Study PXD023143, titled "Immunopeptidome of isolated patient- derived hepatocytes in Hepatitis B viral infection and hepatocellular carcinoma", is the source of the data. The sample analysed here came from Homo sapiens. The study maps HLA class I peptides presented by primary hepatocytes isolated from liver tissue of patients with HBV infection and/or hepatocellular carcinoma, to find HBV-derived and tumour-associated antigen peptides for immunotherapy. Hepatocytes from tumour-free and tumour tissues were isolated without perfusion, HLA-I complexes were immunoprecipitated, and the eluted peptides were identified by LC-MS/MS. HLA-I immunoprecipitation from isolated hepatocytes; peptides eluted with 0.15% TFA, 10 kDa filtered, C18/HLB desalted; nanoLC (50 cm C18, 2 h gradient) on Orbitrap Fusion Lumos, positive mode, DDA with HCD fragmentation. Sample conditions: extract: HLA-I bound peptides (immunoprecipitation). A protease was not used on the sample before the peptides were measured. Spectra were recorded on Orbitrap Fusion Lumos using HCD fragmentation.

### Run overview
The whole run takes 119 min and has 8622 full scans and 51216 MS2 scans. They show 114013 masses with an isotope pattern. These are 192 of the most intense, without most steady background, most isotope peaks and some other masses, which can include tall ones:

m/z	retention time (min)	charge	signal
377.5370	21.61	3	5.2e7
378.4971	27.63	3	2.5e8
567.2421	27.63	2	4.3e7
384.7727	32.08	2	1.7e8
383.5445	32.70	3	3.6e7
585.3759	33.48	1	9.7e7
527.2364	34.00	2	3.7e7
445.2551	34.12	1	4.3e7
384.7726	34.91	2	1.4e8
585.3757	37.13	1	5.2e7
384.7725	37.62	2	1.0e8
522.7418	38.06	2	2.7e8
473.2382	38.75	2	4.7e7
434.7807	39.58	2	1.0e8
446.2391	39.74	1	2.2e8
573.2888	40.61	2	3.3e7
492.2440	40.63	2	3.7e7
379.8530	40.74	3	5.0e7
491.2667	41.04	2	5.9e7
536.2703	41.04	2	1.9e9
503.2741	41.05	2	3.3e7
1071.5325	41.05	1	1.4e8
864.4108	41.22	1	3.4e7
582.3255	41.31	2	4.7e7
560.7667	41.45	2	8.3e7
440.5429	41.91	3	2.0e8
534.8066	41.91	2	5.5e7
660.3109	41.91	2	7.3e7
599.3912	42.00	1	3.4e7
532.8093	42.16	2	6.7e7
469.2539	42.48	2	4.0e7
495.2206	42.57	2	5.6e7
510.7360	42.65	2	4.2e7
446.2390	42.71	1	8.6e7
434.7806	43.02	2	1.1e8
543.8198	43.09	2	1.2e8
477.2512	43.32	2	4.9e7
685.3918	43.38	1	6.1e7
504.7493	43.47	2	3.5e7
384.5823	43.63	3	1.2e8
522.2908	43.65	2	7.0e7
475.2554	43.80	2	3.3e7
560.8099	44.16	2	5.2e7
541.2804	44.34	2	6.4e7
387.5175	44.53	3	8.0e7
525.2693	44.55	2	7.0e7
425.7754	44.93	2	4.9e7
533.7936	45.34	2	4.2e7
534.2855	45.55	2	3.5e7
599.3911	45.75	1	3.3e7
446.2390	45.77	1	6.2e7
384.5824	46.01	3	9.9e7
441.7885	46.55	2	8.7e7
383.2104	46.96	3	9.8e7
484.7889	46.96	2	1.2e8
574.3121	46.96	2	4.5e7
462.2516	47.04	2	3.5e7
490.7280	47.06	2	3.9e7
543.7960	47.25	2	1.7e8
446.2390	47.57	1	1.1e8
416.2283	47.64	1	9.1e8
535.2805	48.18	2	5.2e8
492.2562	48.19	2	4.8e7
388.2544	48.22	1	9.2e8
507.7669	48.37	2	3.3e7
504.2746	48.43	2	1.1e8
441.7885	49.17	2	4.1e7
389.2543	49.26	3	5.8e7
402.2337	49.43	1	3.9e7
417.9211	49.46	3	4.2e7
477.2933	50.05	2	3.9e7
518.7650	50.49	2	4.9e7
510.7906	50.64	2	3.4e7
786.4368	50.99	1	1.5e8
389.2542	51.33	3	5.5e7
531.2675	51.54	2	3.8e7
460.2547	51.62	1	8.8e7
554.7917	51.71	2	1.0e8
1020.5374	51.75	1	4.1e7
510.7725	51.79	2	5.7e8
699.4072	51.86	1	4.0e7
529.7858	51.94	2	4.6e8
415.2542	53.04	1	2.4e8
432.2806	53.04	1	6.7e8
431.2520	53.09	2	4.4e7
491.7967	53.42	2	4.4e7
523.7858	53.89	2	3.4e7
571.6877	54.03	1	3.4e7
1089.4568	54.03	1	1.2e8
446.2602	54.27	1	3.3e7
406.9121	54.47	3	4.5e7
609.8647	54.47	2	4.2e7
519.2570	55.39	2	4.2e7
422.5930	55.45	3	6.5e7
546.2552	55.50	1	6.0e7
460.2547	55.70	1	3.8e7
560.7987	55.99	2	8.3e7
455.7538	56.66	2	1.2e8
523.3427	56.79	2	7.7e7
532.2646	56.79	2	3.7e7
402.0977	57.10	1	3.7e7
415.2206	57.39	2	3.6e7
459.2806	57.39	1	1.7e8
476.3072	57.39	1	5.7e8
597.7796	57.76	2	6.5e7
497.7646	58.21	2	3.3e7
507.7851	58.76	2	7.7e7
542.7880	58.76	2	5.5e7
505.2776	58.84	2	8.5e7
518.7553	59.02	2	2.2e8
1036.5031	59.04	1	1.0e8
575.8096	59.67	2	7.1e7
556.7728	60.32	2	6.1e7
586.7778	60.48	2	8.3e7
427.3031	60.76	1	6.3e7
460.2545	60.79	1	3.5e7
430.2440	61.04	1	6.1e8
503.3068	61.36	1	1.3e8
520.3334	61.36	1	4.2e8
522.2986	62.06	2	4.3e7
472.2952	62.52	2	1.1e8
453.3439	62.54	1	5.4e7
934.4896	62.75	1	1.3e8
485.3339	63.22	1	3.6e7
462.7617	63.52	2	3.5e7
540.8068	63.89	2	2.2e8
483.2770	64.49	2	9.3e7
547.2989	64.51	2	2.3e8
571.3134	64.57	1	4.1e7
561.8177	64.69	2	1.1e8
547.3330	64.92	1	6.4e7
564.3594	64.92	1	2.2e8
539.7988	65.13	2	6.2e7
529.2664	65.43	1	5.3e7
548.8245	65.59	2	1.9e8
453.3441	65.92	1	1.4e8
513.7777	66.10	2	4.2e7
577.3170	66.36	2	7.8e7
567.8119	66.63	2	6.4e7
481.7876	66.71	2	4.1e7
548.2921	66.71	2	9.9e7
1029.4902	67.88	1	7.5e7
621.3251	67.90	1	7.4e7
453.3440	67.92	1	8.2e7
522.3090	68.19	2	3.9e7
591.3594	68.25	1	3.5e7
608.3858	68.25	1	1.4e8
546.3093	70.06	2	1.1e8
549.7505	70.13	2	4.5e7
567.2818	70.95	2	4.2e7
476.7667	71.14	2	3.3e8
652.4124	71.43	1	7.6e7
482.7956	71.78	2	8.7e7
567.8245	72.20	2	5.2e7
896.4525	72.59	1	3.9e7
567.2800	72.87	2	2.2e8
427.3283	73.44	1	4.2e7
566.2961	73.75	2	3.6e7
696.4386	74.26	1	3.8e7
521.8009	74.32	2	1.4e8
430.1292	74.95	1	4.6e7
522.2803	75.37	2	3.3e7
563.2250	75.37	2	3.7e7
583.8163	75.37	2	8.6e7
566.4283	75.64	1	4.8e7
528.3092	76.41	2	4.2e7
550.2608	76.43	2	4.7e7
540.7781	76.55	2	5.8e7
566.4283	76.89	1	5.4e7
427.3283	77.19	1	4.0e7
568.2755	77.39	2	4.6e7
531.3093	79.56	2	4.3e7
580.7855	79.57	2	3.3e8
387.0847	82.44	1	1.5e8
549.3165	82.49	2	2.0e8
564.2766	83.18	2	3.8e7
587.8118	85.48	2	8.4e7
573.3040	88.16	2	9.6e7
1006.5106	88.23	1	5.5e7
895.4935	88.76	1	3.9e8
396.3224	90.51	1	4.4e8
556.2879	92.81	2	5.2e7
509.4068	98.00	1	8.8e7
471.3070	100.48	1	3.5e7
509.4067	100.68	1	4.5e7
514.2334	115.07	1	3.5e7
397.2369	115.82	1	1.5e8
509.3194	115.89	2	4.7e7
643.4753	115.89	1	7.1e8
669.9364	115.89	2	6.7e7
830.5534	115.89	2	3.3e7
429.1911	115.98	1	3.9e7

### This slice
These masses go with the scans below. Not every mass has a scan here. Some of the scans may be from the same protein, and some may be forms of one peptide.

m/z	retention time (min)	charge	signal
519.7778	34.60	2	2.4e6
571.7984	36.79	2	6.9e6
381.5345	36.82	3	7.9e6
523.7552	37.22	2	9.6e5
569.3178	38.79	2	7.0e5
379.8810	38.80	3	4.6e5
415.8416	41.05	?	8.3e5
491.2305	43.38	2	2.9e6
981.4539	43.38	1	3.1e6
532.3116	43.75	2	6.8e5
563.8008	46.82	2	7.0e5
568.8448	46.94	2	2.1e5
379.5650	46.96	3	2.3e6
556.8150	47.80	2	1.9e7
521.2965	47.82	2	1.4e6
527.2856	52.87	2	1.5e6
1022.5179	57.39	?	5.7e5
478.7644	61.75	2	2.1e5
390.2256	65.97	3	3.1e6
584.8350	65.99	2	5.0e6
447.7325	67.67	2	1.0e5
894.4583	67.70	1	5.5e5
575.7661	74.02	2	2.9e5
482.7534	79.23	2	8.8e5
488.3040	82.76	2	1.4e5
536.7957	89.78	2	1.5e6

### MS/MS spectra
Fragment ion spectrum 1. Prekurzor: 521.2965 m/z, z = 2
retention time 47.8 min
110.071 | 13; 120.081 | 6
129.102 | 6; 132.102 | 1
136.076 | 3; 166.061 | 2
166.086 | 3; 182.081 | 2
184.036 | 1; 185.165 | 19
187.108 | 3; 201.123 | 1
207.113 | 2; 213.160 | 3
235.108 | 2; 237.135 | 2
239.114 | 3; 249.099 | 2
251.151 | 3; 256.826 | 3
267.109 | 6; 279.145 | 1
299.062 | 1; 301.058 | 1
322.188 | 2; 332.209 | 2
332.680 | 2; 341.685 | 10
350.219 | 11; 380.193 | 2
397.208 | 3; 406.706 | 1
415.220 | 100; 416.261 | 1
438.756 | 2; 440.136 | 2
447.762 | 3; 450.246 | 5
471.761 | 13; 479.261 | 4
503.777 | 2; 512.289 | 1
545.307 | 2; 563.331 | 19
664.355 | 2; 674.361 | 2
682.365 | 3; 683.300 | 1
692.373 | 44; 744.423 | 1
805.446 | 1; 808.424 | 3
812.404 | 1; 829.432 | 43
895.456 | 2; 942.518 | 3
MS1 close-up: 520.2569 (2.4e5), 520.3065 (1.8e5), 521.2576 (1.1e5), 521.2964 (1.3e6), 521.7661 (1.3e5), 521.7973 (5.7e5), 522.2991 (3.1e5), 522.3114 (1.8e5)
Rank 1: VIHEIQRF (high, 99%)
From: Cytochrome P450 2A6 (CYP2A6, P11509) (or a close relative)
Fragment assignments: 110.07 imm(H) | 120.08 imm(F) | 166.09 y1 | 185.17 a2 | 213.16 b2 | 239.11 internal HE-CO | 249.10 internal HE-H2O | 251.15 internal IH | 267.11 internal HE | 322.19 y2 | 332.21 b3-H2O | 350.22 b3 | 380.19 internal IHE | 406.71 y6-NH3++ | 415.22 y6++ | 438.76 b7++ | 450.25 y3 | 471.76 y7++ | 479.26 b4 | 512.29 precursor-H2O++ | 563.33 y4 | 674.36 y5-H2O | 692.37 y5 | 812.40 y6-NH3 | 829.43 y6 | 942.52 y7

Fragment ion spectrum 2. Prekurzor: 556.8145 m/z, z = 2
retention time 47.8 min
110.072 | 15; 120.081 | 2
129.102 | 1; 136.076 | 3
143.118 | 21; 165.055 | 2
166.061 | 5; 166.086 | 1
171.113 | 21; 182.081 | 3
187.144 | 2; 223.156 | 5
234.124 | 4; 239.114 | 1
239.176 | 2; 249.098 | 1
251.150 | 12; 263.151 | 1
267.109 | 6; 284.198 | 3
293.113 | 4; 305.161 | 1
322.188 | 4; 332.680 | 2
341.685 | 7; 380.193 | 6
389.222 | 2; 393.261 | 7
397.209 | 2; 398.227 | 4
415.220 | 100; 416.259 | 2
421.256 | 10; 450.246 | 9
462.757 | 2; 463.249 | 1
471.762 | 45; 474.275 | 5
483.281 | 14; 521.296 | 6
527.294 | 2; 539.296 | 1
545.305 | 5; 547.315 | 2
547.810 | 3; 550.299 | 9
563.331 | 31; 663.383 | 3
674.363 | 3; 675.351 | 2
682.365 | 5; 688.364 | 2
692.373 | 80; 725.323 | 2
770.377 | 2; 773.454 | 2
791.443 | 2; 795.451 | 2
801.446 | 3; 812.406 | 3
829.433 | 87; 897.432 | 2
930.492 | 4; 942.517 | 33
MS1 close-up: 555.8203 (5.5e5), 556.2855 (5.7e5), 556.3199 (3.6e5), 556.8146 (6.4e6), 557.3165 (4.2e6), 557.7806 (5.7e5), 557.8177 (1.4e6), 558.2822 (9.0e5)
Compared with scan 1, the neutral mass is about 71.04 Da heavier. Shared peaks include scan 1's y2, y3, y4, y5, y6, y6++, y7 and y7++. Moved by the same mass, divided by the ion's charge: scan 1's b2 to 284.20 (b3 here), b3 to 421.26 (b4 here), b4 to 550.30 (b5 here), b7++ to 474.28 (b8++ here).
Rank 1: AVIHEIQRF (high, 99%)
From: Cytochrome P450 2A6 (CYP2A6, P11509) (or a close relative)
Fragment assignments: 110.07 imm(H) | 120.08 imm(F) | 143.12 a2 | 166.09 y1 | 171.11 b2 | 223.16 internal IH-CO | 239.11 internal HE-CO | 249.10 internal HE-H2O | 251.15 internal IH | 267.11 internal HE | 284.20 b3 | 305.16 y2-NH3 | 322.19 y2 | 380.19 internal IHE | 393.26 a4 | 415.22 y6++ | 421.26 b4 | 450.25 y3 | 462.76 y7-H2O++ | 463.25 y7-NH3++ | 471.76 y7++ | 474.28 b8++ | 521.30 y8++ | 527.29 internal EIQR | 547.81 precursor-H2O++ | 550.30 b5 | 563.33 y4 | 663.38 b6 | 674.36 y5-H2O | 675.35 y5-NH3 | 692.37 y5 | 791.44 b7 | 812.41 y6-NH3 | 829.43 y6 | 942.52 y7

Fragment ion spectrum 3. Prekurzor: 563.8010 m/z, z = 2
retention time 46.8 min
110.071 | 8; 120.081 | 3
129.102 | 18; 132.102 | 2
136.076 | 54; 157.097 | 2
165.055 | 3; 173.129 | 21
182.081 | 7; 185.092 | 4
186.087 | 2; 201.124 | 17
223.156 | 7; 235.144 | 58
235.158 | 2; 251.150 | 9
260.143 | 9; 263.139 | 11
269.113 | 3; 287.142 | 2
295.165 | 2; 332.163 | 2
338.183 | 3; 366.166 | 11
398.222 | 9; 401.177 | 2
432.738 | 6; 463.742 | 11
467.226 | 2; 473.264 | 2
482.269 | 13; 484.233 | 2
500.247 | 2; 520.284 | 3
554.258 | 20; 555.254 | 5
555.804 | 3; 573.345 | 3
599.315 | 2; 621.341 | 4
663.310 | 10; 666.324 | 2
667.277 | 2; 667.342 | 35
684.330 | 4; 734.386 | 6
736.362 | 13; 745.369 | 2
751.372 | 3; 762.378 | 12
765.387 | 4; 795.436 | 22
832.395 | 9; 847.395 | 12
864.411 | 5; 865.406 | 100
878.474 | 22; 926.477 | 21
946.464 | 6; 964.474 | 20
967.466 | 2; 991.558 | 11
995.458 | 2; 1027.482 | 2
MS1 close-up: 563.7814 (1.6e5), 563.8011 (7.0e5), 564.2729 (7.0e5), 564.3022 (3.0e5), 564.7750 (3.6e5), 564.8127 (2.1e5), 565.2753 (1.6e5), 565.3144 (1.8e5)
Rank 1: SLMKISERY (high, 99%)
From: Cytochrome P450 2A6 (CYP2A6, P11509) (or a close relative)
Fragment assignments: 136.08 imm(Y) | 173.13 a2 | 182.08 y1 | 201.12 b2 | 332.16 b3 | 338.18 y2 | 398.22 y6++ | 463.74 y7++ | 467.23 y3 | 473.26 b8++ | 520.28 y8++ | 554.26 y4 | 573.35 b5 | 667.34 y5 | 795.44 y6 | 926.48 y7

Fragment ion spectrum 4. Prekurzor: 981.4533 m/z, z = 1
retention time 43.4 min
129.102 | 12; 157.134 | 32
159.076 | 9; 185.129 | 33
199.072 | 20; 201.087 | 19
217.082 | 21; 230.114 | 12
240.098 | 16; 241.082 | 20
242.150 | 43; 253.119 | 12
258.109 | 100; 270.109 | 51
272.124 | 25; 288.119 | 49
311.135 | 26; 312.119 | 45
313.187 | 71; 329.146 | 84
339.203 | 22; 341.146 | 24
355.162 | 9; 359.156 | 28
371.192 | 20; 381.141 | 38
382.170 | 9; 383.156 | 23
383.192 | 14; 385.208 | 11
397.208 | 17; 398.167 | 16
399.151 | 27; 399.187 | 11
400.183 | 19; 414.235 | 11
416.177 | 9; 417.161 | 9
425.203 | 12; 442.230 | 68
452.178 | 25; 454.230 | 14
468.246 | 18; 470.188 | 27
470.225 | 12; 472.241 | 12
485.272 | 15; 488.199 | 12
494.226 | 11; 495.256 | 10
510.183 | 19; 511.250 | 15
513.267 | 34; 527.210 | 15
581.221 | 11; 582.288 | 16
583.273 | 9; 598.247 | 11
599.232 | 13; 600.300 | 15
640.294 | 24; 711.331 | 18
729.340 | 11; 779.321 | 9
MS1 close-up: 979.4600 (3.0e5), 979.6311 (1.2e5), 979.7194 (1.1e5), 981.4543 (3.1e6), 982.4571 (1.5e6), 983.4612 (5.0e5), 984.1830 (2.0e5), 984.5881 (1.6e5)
Rank 1: ALQEASEAY (high, 99%)
From: Histone H3.3 (H3-3A, P84243) (or a close relative)
Fragment assignments: 157.13 a2 | 185.13 b2 | 253.12 y2 | 270.11 internal EAS-H2O | 288.12 internal EAS | 311.14 internal QEA-H2O | 313.19 b3 | 329.15 internal QEA | 359.16 internal ASEA | 371.19 internal LQE | 414.24 a4 | 416.18 internal QEAS | 417.16 internal EASE | 425.20 b4-NH3 | 442.23 b4 | 485.27 a5 | 495.26 b5-H2O | 513.27 b5 | 582.29 b6-H2O | 583.27 b6-NH3 | 600.30 b6 | 711.33 b7-H2O | 729.34 b7 | 779.32 y7-H2O

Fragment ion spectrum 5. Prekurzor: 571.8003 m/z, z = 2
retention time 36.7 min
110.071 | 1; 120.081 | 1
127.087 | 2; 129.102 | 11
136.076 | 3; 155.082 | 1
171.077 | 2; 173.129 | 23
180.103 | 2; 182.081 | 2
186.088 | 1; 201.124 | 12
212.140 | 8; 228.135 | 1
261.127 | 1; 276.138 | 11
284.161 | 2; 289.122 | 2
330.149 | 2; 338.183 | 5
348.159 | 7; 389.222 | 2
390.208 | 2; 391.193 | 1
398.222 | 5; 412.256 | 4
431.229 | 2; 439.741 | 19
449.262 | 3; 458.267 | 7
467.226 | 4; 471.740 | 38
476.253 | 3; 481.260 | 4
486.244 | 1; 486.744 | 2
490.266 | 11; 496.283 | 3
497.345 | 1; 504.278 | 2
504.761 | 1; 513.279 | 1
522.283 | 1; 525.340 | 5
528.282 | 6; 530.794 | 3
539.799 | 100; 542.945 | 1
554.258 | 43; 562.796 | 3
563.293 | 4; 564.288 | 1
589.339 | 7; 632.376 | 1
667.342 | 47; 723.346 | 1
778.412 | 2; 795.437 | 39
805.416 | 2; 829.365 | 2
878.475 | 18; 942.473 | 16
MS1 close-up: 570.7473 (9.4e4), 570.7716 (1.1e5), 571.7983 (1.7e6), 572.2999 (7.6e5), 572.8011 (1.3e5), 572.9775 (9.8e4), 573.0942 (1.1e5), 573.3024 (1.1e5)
Relative to scan 3, this peptide measures about 16.00 Da heavier. The peaks in common include scan 3's b2, y1, y2, y3, y4, y5, y6 and y6++. Shifted by that mass, divided by the ion's charge: scan 3's b3 to 348.16, b5 to 589.34, b8++ to 481.26, y7 to 942.47, y7++ to 471.74.
Rank 1: SLM[Oxidation]KISERY (high, 99%)
From: Cytochrome P450 2A6 (CYP2A6, P11509) (or a close relative)
Fragment assignments: 136.08 imm(Y) | 173.13 a2 | 182.08 y1 | 201.12 b2 | 261.13 internal LM[Oxidation] | 276.14 internal M[Oxidation]K | 284.16 b3-CH4SO | 330.15 b3-H2O | 338.18 y2 | 348.16 b3 | 389.22 internal LM[Oxidation]K | 398.22 y6++ | 412.26 b4-CH4SO | 439.74 y7-CH4SO++ | 467.23 y3 | 471.74 y7++ | 476.25 b4 | 481.26 b8++ | 496.28 y8-CH4SO++ | 525.34 b5-CH4SO | 528.28 y8++ | 539.80 precursor-CH4SO++ | 554.26 y4 | 562.80 precursor-H2O++ | 563.29 precursor-H2O++ iso1 | 589.34 b5 | 667.34 y5 | 778.41 y6-NH3 | 795.44 y6 | 805.42 b7 | 878.48 y7-CH4SO | 942.47 y7

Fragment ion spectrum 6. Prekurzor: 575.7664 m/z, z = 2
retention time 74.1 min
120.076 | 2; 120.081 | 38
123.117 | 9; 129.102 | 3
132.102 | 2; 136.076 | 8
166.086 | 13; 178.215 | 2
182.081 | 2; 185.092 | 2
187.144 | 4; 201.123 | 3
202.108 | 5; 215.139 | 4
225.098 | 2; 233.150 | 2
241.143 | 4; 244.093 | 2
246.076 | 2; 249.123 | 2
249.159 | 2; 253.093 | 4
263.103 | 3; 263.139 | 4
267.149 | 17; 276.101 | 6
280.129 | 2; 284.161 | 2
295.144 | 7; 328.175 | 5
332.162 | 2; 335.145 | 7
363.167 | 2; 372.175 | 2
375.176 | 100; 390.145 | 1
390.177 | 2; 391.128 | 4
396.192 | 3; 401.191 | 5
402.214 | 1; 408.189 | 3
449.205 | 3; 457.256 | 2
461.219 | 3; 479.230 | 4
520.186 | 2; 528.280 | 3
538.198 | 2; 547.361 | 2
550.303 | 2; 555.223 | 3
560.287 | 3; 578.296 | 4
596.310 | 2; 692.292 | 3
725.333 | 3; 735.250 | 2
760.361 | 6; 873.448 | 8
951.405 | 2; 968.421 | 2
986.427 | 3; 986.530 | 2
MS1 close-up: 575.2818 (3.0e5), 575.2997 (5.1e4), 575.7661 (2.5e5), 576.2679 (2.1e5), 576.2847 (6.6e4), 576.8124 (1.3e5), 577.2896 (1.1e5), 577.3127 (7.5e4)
Rank 1: FFTTVM[Oxidation]QNF (high, 99%)
From: Cytochrome P450 2A6 (CYP2A6, P11509) (or a close relative)
Fragment assignments: 120.08 imm(F) | 166.09 y1 | 263.10 y2-NH3 | 267.15 a2 | 280.13 y2 | 295.14 b2 | 390.15 internal M[Oxidation]QN | 390.18 y3-H2O | 396.19 b3 | 408.19 y3 | 449.21 internal TTVM[Oxidation] | 479.23 b4-H2O | 538.20 y4-NH3 | 555.22 y4 | 578.30 b5-H2O | 596.31 b5 | 725.33 b6-H2O | 968.42 b8-NH3 | 986.43 y8-NH3

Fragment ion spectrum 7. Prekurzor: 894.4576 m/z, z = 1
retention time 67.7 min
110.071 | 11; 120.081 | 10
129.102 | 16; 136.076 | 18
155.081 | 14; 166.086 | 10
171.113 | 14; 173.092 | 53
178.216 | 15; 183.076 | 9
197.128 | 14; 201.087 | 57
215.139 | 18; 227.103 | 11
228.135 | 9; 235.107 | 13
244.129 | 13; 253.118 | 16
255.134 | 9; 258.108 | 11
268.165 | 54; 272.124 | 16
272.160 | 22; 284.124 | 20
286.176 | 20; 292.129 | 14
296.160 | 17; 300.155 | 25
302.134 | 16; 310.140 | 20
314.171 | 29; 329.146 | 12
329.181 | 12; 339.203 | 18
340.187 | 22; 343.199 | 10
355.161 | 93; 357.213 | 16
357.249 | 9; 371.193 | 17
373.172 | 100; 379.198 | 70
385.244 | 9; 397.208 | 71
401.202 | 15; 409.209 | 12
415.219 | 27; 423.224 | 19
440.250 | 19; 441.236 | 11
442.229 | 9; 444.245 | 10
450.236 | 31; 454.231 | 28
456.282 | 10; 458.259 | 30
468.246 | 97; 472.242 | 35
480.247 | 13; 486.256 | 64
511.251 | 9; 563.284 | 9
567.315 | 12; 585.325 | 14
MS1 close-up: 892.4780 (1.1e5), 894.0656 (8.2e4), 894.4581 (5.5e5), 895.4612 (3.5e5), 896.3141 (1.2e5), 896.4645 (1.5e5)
Rank 1: EAITAVGSF (high, 99%)
From: Anaphase-promoting complex subunit 4 (ANAPC4, Q9UJX5)
Fragment assignments: 120.08 imm(F) | 166.09 y1 | 173.09 a2 | 201.09 b2 | 228.14 internal AVG | 235.11 y2-H2O | 244.13 internal VGS | 253.12 y2 | 272.16 internal TAV | 286.18 a3 | 292.13 y3-H2O | 310.14 y3 | 314.17 b3 | 329.18 internal TAVG | 357.21 internal AITA | 385.24 internal ITAV | 397.21 b4-H2O | 409.21 y4 | 415.22 b4 | 458.26 a5 | 468.25 b5-H2O | 480.25 y5 | 486.26 b5 | 563.28 y6-H2O | 567.32 b6-H2O | 585.33 b6

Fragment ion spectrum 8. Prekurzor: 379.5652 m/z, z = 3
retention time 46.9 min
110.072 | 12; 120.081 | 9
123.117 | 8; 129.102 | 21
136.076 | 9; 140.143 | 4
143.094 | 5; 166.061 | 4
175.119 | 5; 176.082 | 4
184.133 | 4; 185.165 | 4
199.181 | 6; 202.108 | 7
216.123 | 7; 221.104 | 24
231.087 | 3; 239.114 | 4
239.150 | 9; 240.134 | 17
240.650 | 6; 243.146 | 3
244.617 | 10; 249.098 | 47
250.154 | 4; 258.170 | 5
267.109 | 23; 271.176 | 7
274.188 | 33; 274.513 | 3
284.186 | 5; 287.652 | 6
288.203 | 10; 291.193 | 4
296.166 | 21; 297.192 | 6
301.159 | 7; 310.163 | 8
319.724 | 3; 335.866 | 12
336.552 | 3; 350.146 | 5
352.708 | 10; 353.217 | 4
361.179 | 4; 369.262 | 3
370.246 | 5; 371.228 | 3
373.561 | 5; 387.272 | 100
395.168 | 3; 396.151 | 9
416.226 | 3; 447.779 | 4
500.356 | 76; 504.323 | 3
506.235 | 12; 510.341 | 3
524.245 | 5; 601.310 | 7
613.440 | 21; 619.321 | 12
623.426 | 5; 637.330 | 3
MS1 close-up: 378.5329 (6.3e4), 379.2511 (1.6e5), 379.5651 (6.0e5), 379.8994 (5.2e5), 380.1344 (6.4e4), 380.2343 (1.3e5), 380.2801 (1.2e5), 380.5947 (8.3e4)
Rank 1: ELHKELVRL (high, 98%)
From: Ectopic P granules protein 5 homolog (EPG5, Q9HCE0)
Fragment assignments: 110.07 imm(H) | 271.18 y2-NH3 | 288.20 y2 | 310.16 b5-H2O++ | 336.55 y8+++ | 353.22 internal KEL-H2O | 369.26 y3-H2O | 370.25 y3-NH3 | 371.23 internal KEL | 373.56 precursor-H2O+++ | 387.27 y3 | 447.78 y7++ | 500.36 y4 | 504.32 y8++ | 619.32 b5-H2O | 637.33 b5

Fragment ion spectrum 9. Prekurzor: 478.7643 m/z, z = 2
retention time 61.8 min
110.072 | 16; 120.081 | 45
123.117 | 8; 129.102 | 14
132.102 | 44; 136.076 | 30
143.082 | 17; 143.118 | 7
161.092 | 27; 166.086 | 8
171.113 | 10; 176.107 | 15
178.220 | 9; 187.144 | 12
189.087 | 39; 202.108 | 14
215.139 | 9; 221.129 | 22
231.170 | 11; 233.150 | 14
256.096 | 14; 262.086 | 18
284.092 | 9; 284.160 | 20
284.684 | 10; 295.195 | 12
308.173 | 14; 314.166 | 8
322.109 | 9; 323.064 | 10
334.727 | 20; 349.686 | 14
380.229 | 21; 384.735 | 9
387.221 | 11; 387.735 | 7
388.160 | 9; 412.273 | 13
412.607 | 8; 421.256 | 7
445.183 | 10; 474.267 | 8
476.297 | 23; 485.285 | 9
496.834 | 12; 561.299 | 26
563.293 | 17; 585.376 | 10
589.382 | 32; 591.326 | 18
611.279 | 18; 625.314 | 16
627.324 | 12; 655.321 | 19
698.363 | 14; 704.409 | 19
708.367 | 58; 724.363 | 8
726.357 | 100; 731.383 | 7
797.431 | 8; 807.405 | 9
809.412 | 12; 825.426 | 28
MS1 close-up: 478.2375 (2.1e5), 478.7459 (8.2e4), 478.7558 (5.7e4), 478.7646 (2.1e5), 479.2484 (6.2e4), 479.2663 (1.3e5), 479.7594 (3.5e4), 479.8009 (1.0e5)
Rank 1: YSHGPIAVL (fairly high, 85%); else another sequence or form (very low, 15%)
From: Cyclin-dependent kinase 13 (CDK13, Q14004)
Fragment assignments: 110.07 imm(H) | 132.10 y1 | 136.08 imm(Y) | 231.17 y2 | 388.16 b3 | 445.18 b4 | 627.32 a6 | 655.32 b6 | 698.36 a7 | 726.36 b7 | 797.43 a8 | 825.43 b8

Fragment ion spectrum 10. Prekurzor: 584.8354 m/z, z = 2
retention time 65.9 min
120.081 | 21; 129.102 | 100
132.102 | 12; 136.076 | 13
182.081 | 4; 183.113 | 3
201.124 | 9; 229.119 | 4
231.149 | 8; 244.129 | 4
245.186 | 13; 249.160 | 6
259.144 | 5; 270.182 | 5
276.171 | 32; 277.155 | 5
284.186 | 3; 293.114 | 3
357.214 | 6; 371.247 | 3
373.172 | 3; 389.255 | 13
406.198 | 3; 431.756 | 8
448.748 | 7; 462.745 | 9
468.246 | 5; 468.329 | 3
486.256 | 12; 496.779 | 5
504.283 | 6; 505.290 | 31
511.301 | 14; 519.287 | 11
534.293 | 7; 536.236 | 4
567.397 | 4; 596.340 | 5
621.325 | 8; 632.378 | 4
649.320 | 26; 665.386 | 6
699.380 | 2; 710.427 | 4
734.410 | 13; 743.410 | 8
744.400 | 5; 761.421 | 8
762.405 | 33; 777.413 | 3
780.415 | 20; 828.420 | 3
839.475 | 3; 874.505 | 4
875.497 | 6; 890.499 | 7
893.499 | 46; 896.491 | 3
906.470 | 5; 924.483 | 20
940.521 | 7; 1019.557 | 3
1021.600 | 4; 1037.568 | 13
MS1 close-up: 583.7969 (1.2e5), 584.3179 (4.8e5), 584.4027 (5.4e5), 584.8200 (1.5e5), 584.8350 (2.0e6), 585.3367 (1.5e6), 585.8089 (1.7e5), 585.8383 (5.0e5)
Rank 1: FKIDKEYLL (high, 99%)
From: Diamine acetyltransferase 1 (SAT1, P21673)
Fragment assignments: 120.08 imm(F) | 132.10 y1 | 136.08 imm(Y) | 201.12 internal ID-CO | 229.12 internal ID | 244.13 b4-NH3++ | 245.19 y2 | 249.16 internal YL-CO | 259.14 b2-NH3 | 276.17 b2 | 277.16 internal YL | 293.11 internal EY | 357.21 internal KID | 371.25 b3-H2O | 373.17 internal DKE | 389.26 b3 | 406.20 internal EYL | 462.75 b7++ | 486.26 internal IDKE | 504.28 b4 | 511.30 y8++ | 519.29 b8++ | 534.29 internal KEYL | 536.24 internal DKEY | 632.38 b5 | 665.39 y5 | 743.41 b6-H2O | 744.40 b6-NH3 | 761.42 b6 | 762.41 y6-H2O | 780.42 y6 | 875.50 y7-H2O | 893.50 y7 | 896.49 a7 | 906.47 b7-H2O | 924.48 b7 | 1019.56 b8-H2O | 1021.60 y8 | 1037.57 b8

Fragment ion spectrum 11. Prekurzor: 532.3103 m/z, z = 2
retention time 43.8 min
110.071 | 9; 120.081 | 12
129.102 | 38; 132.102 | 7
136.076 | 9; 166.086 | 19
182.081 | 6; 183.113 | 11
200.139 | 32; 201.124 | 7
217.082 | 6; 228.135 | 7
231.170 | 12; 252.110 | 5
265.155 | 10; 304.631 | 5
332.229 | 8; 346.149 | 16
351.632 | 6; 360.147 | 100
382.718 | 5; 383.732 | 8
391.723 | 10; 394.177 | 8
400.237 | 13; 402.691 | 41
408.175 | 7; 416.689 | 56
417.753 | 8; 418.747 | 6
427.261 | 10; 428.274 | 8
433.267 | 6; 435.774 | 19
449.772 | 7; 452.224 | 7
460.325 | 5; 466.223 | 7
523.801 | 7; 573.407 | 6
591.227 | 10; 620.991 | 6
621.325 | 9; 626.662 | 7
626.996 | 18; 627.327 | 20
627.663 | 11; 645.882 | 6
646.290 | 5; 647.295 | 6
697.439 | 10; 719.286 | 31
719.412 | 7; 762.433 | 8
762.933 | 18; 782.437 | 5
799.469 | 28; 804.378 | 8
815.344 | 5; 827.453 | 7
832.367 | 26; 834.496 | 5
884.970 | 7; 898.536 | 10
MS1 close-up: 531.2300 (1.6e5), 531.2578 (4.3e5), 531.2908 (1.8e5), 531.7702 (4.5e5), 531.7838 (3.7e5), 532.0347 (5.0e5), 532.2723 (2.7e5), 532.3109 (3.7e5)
Rank 1: KAKLTEQVF (fairly high, 90%)
From: Alanine aminotransferase 1 (GPT, P24298)
Fragment assignments: 120.08 imm(F) | 166.09 y1 | 183.11 b2-NH3 | 200.14 b2 | 265.16 y2 | 391.72 b7-NH3++ | 400.24 b7++ | 449.77 b8++ | 523.80 precursor-NH3++ | 782.44 b7-NH3 | 799.47 b7 | 898.54 b8

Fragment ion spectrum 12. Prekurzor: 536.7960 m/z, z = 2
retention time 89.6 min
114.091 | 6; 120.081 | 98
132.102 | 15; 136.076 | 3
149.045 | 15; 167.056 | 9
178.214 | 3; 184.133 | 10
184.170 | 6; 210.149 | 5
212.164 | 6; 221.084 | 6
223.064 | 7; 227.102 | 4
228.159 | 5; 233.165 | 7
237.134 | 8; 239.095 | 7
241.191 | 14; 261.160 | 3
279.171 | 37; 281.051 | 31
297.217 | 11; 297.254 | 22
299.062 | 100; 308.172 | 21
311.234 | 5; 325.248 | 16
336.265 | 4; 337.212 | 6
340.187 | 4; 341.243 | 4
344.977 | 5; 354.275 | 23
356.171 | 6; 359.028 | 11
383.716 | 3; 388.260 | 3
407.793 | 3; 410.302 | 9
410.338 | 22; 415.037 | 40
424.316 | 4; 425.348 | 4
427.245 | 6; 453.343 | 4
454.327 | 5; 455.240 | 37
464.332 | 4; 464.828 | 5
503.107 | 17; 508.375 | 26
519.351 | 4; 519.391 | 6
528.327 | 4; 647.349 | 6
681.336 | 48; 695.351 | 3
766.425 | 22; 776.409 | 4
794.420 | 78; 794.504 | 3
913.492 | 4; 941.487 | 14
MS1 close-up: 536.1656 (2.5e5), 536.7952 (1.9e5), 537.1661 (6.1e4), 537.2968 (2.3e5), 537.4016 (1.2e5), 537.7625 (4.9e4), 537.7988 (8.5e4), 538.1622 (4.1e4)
Rank 1: VHAFPELFL (high, 99%)
From: Ataxin-10 (ATXN10, Q9UBB4)
Fragment assignments: 114.09 y1-H2O | 120.08 imm(F) | 132.10 y1 | 237.13 b2 | 261.16 y2-H2O | 279.17 y2 | 308.17 b3 | 340.19 internal PEL | 356.17 internal HAF | 427.25 a4 | 455.24 b4 | 681.34 b6 | 766.43 a7 | 776.41 b7-H2O | 794.42 b7 | 913.49 a8 | 941.49 b8

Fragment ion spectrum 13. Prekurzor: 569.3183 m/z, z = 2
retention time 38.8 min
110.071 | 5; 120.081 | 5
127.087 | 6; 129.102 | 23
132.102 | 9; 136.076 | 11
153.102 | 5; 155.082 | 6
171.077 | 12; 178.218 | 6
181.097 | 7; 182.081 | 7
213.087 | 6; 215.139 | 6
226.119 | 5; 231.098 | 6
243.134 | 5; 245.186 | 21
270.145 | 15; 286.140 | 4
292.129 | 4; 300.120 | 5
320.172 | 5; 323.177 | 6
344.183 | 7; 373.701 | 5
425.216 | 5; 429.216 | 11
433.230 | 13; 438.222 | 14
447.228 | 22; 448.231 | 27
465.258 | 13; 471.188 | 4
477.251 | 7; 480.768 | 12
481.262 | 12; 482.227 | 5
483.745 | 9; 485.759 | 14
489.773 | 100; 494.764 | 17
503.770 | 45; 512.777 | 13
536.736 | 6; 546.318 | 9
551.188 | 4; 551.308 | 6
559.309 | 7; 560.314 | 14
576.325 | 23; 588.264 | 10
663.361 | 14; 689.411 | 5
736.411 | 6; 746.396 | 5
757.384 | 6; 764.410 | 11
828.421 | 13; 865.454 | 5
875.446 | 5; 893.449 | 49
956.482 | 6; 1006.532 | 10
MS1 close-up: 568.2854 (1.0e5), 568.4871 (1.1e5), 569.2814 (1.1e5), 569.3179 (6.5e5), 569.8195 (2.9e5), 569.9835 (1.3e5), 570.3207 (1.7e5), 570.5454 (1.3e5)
Rank 1: RYQKSTELL (high, 99%)
From: Histone H3.3 (H3-3A, P84243) (or a close relative)
Fragment assignments: 132.10 y1 | 136.08 imm(Y) | 213.09 internal TE-H2O | 215.14 internal EL-CO | 231.10 internal TE | 243.13 internal EL | 245.19 y2 | 292.13 internal YQ | 320.17 b2 | 323.18 b5-H2O++ | 344.18 internal TEL | 373.70 b6-H2O++ | 438.22 b7-H2O++ | 447.23 b7++ | 448.23 b3 | 494.76 b8-H2O++ | 503.77 b8++ | 560.31 precursor-H2O++ | 576.33 b4 | 663.36 b5 | 736.41 a6 | 746.40 b6-H2O | 764.41 b6 | 865.45 a7 | 875.45 b7-H2O | 893.45 b7 | 1006.53 b8

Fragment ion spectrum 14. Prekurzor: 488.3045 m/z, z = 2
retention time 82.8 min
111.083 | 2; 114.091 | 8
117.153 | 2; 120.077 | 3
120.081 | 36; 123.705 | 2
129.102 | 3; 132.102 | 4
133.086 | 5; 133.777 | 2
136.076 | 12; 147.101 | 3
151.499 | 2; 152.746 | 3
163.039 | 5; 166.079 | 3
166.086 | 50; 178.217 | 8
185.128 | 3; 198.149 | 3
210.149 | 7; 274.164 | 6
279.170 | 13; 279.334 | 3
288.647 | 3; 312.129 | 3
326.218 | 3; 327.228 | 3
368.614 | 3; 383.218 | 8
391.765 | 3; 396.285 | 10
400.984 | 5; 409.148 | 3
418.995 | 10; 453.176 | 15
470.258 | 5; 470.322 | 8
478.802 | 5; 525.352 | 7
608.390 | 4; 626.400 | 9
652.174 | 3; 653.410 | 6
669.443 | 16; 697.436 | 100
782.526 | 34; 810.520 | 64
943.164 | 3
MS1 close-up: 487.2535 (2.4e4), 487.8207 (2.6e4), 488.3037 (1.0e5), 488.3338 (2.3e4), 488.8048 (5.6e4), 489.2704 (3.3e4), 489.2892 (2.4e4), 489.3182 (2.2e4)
Rank 1: ALRALTALF (high, 98%)
From: Ataxin-10 (ATXN10, Q9UBB4)
Fragment assignments: 120.08 imm(F) | 166.09 y1 | 185.13 b2 | 279.17 y2 | 525.35 b5 | 608.39 b6-H2O | 626.40 b6 | 669.44 a7 | 697.44 b7 | 782.53 a8 | 810.52 b8

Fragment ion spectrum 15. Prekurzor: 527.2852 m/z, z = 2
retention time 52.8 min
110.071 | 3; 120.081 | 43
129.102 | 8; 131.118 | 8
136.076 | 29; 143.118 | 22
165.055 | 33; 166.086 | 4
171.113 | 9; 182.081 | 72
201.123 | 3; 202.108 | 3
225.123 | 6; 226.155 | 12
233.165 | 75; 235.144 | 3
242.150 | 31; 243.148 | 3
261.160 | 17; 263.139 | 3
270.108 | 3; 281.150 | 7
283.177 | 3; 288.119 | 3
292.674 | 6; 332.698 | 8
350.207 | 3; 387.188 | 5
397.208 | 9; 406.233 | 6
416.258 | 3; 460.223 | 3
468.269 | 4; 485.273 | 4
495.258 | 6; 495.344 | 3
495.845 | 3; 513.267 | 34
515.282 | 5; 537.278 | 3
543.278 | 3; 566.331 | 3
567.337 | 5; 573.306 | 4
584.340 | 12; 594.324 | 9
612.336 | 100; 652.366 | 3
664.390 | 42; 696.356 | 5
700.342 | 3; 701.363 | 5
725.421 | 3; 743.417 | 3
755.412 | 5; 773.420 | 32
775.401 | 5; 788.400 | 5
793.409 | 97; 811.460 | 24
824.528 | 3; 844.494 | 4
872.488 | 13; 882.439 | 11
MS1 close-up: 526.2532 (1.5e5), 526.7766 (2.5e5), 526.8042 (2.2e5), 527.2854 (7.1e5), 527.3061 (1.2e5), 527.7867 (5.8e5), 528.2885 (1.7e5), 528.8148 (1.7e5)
Rank 1: FLPKGTEVY (high, 99%)
From: Cytochrome P450 2A6 (CYP2A6, P11509)
Fragment assignments: 120.08 imm(F) | 136.08 imm(Y) | 182.08 y1 | 226.16 internal PK | 233.17 a2 | 235.14 b4-NH3++ | 243.15 b2-H2O | 261.16 b2 | 263.14 y2-H2O | 270.11 internal GTE-H2O | 281.15 y2 | 283.18 internal PKG | 288.12 internal GTE | 387.19 internal GTEV | 397.21 y7++ | 513.27 internal PKGTE | 612.34 internal PKGTEV | 696.36 y6 | 755.41 b7-H2O | 773.42 b7 | 775.40 y7-H2O | 793.41 y7 | 844.49 a8 | 872.49 b8
Another precursor seems to contribute: LQFPVGRVH (2+), giving 242.15 b2 | 468.27 y4 | 567.34 y5 | 664.39 y6 | 811.46 y7

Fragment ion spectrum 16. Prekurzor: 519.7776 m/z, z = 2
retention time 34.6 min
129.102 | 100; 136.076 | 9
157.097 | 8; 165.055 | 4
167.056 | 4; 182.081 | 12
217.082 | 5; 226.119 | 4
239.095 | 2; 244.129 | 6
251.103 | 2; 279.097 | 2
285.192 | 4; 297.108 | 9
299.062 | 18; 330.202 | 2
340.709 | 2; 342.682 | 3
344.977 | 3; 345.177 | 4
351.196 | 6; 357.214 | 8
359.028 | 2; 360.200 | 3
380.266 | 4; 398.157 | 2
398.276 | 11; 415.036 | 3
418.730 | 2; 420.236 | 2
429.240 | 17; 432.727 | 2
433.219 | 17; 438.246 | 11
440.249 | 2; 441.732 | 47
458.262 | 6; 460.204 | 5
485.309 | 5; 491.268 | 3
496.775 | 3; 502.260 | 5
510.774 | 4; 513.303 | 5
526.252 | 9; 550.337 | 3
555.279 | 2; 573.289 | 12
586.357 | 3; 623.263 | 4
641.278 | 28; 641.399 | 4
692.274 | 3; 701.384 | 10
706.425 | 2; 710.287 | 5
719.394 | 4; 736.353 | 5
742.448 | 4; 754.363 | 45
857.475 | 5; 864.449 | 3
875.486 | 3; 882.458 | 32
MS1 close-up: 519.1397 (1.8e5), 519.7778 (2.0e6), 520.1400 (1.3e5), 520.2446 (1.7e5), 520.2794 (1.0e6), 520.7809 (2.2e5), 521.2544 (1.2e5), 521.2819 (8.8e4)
Rank 1: GVKIDKTDY (high, 99%)
From: Rho GDP-dissociation inhibitor 1 (ARHGDIA, P52565)
Fragment assignments: 129.10 a2 | 136.08 imm(Y) | 157.10 b2 | 182.08 y1 | 217.08 internal TD | 244.13 internal DK | 279.10 y2-H2O | 285.19 b3 | 297.11 y2 | 345.18 internal DKT | 357.21 internal KID | 380.27 b4-H2O | 398.16 y3 | 398.28 b4 | 420.24 b8-H2O++ | 429.24 b8++ | 432.73 y7-H2O++ | 433.22 y7-NH3++ | 441.73 y7++ | 458.26 internal IDKT | 460.20 internal DKTD | 485.31 a5 | 491.27 y8++ | 510.77 precursor-H2O++ | 513.30 b5 | 526.25 y4 | 623.26 y5-H2O | 641.28 y5 | 641.40 b6 | 736.35 y6-H2O | 742.45 b7 | 754.36 y6 | 857.48 b8 | 864.45 y7-H2O | 882.46 y7

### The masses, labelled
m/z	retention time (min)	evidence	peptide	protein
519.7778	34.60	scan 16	GVKIDKTDY	ARHGDIA
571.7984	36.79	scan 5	SLM[Oxidation]KISERY	CYP2A6 (or a close relative)
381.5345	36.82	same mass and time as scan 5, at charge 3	SLM[Oxidation]KISERY	CYP2A6 (or a close relative)
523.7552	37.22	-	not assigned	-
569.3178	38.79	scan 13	RYQKSTELL	H3-3A (or a close relative)
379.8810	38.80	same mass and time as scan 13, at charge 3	RYQKSTELL	H3-3A (or a close relative)
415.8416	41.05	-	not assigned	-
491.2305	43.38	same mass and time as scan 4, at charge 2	ALQEASEAY	H3-3A (or a close relative)
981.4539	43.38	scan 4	ALQEASEAY	H3-3A (or a close relative)
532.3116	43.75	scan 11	KAKLTEQVF	GPT
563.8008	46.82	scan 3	SLMKISERY	CYP2A6 (or a close relative)
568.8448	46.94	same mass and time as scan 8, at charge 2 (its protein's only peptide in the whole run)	ELHKELVRL	EPG5 (rests on one peptide)
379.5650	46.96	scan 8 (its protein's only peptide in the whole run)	ELHKELVRL	EPG5 (rests on one peptide)
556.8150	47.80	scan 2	AVIHEIQRF	CYP2A6 (or a close relative)
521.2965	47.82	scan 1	VIHEIQRF	CYP2A6 (or a close relative)
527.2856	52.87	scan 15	FLPKGTEVY	CYP2A6
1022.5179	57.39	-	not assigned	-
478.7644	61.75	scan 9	YSHGPIAVL	CDK13
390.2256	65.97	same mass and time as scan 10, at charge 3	FKIDKEYLL	SAT1
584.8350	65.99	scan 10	FKIDKEYLL	SAT1
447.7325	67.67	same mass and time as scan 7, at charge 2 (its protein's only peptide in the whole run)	EAITAVGSF	ANAPC4 (rests on one peptide)
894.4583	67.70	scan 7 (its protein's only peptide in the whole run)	EAITAVGSF	ANAPC4 (rests on one peptide)
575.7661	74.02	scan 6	FFTTVM[Oxidation]QNF	CYP2A6 (or a close relative)
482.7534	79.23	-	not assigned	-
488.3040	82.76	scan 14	ALRALTALF	ATXN10
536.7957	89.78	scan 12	VHAFPELFL	ATXN10

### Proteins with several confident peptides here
- Scans 1, 2, 3, 5, 6 and 15: 5 peptides of Cytochrome P450 2A6 (CYP2A6, P11509). These scans cover residues 57-65, 354-362, 384-392 and 452-460 of its 494 residues. 4 of the peptides could also come from a close relative.
- Scans 4 and 13: 2 peptides of Histone H3.3 (H3-3A, P84243). These scans cover residues 54-62 and 92-100 of its 136 residues. Each could also come from a close relative.
- Scans 12 and 14: 2 peptides of Ataxin-10 (ATXN10, Q9UBB4). These scans cover residues 25-33 and 155-163 of its 475 residues.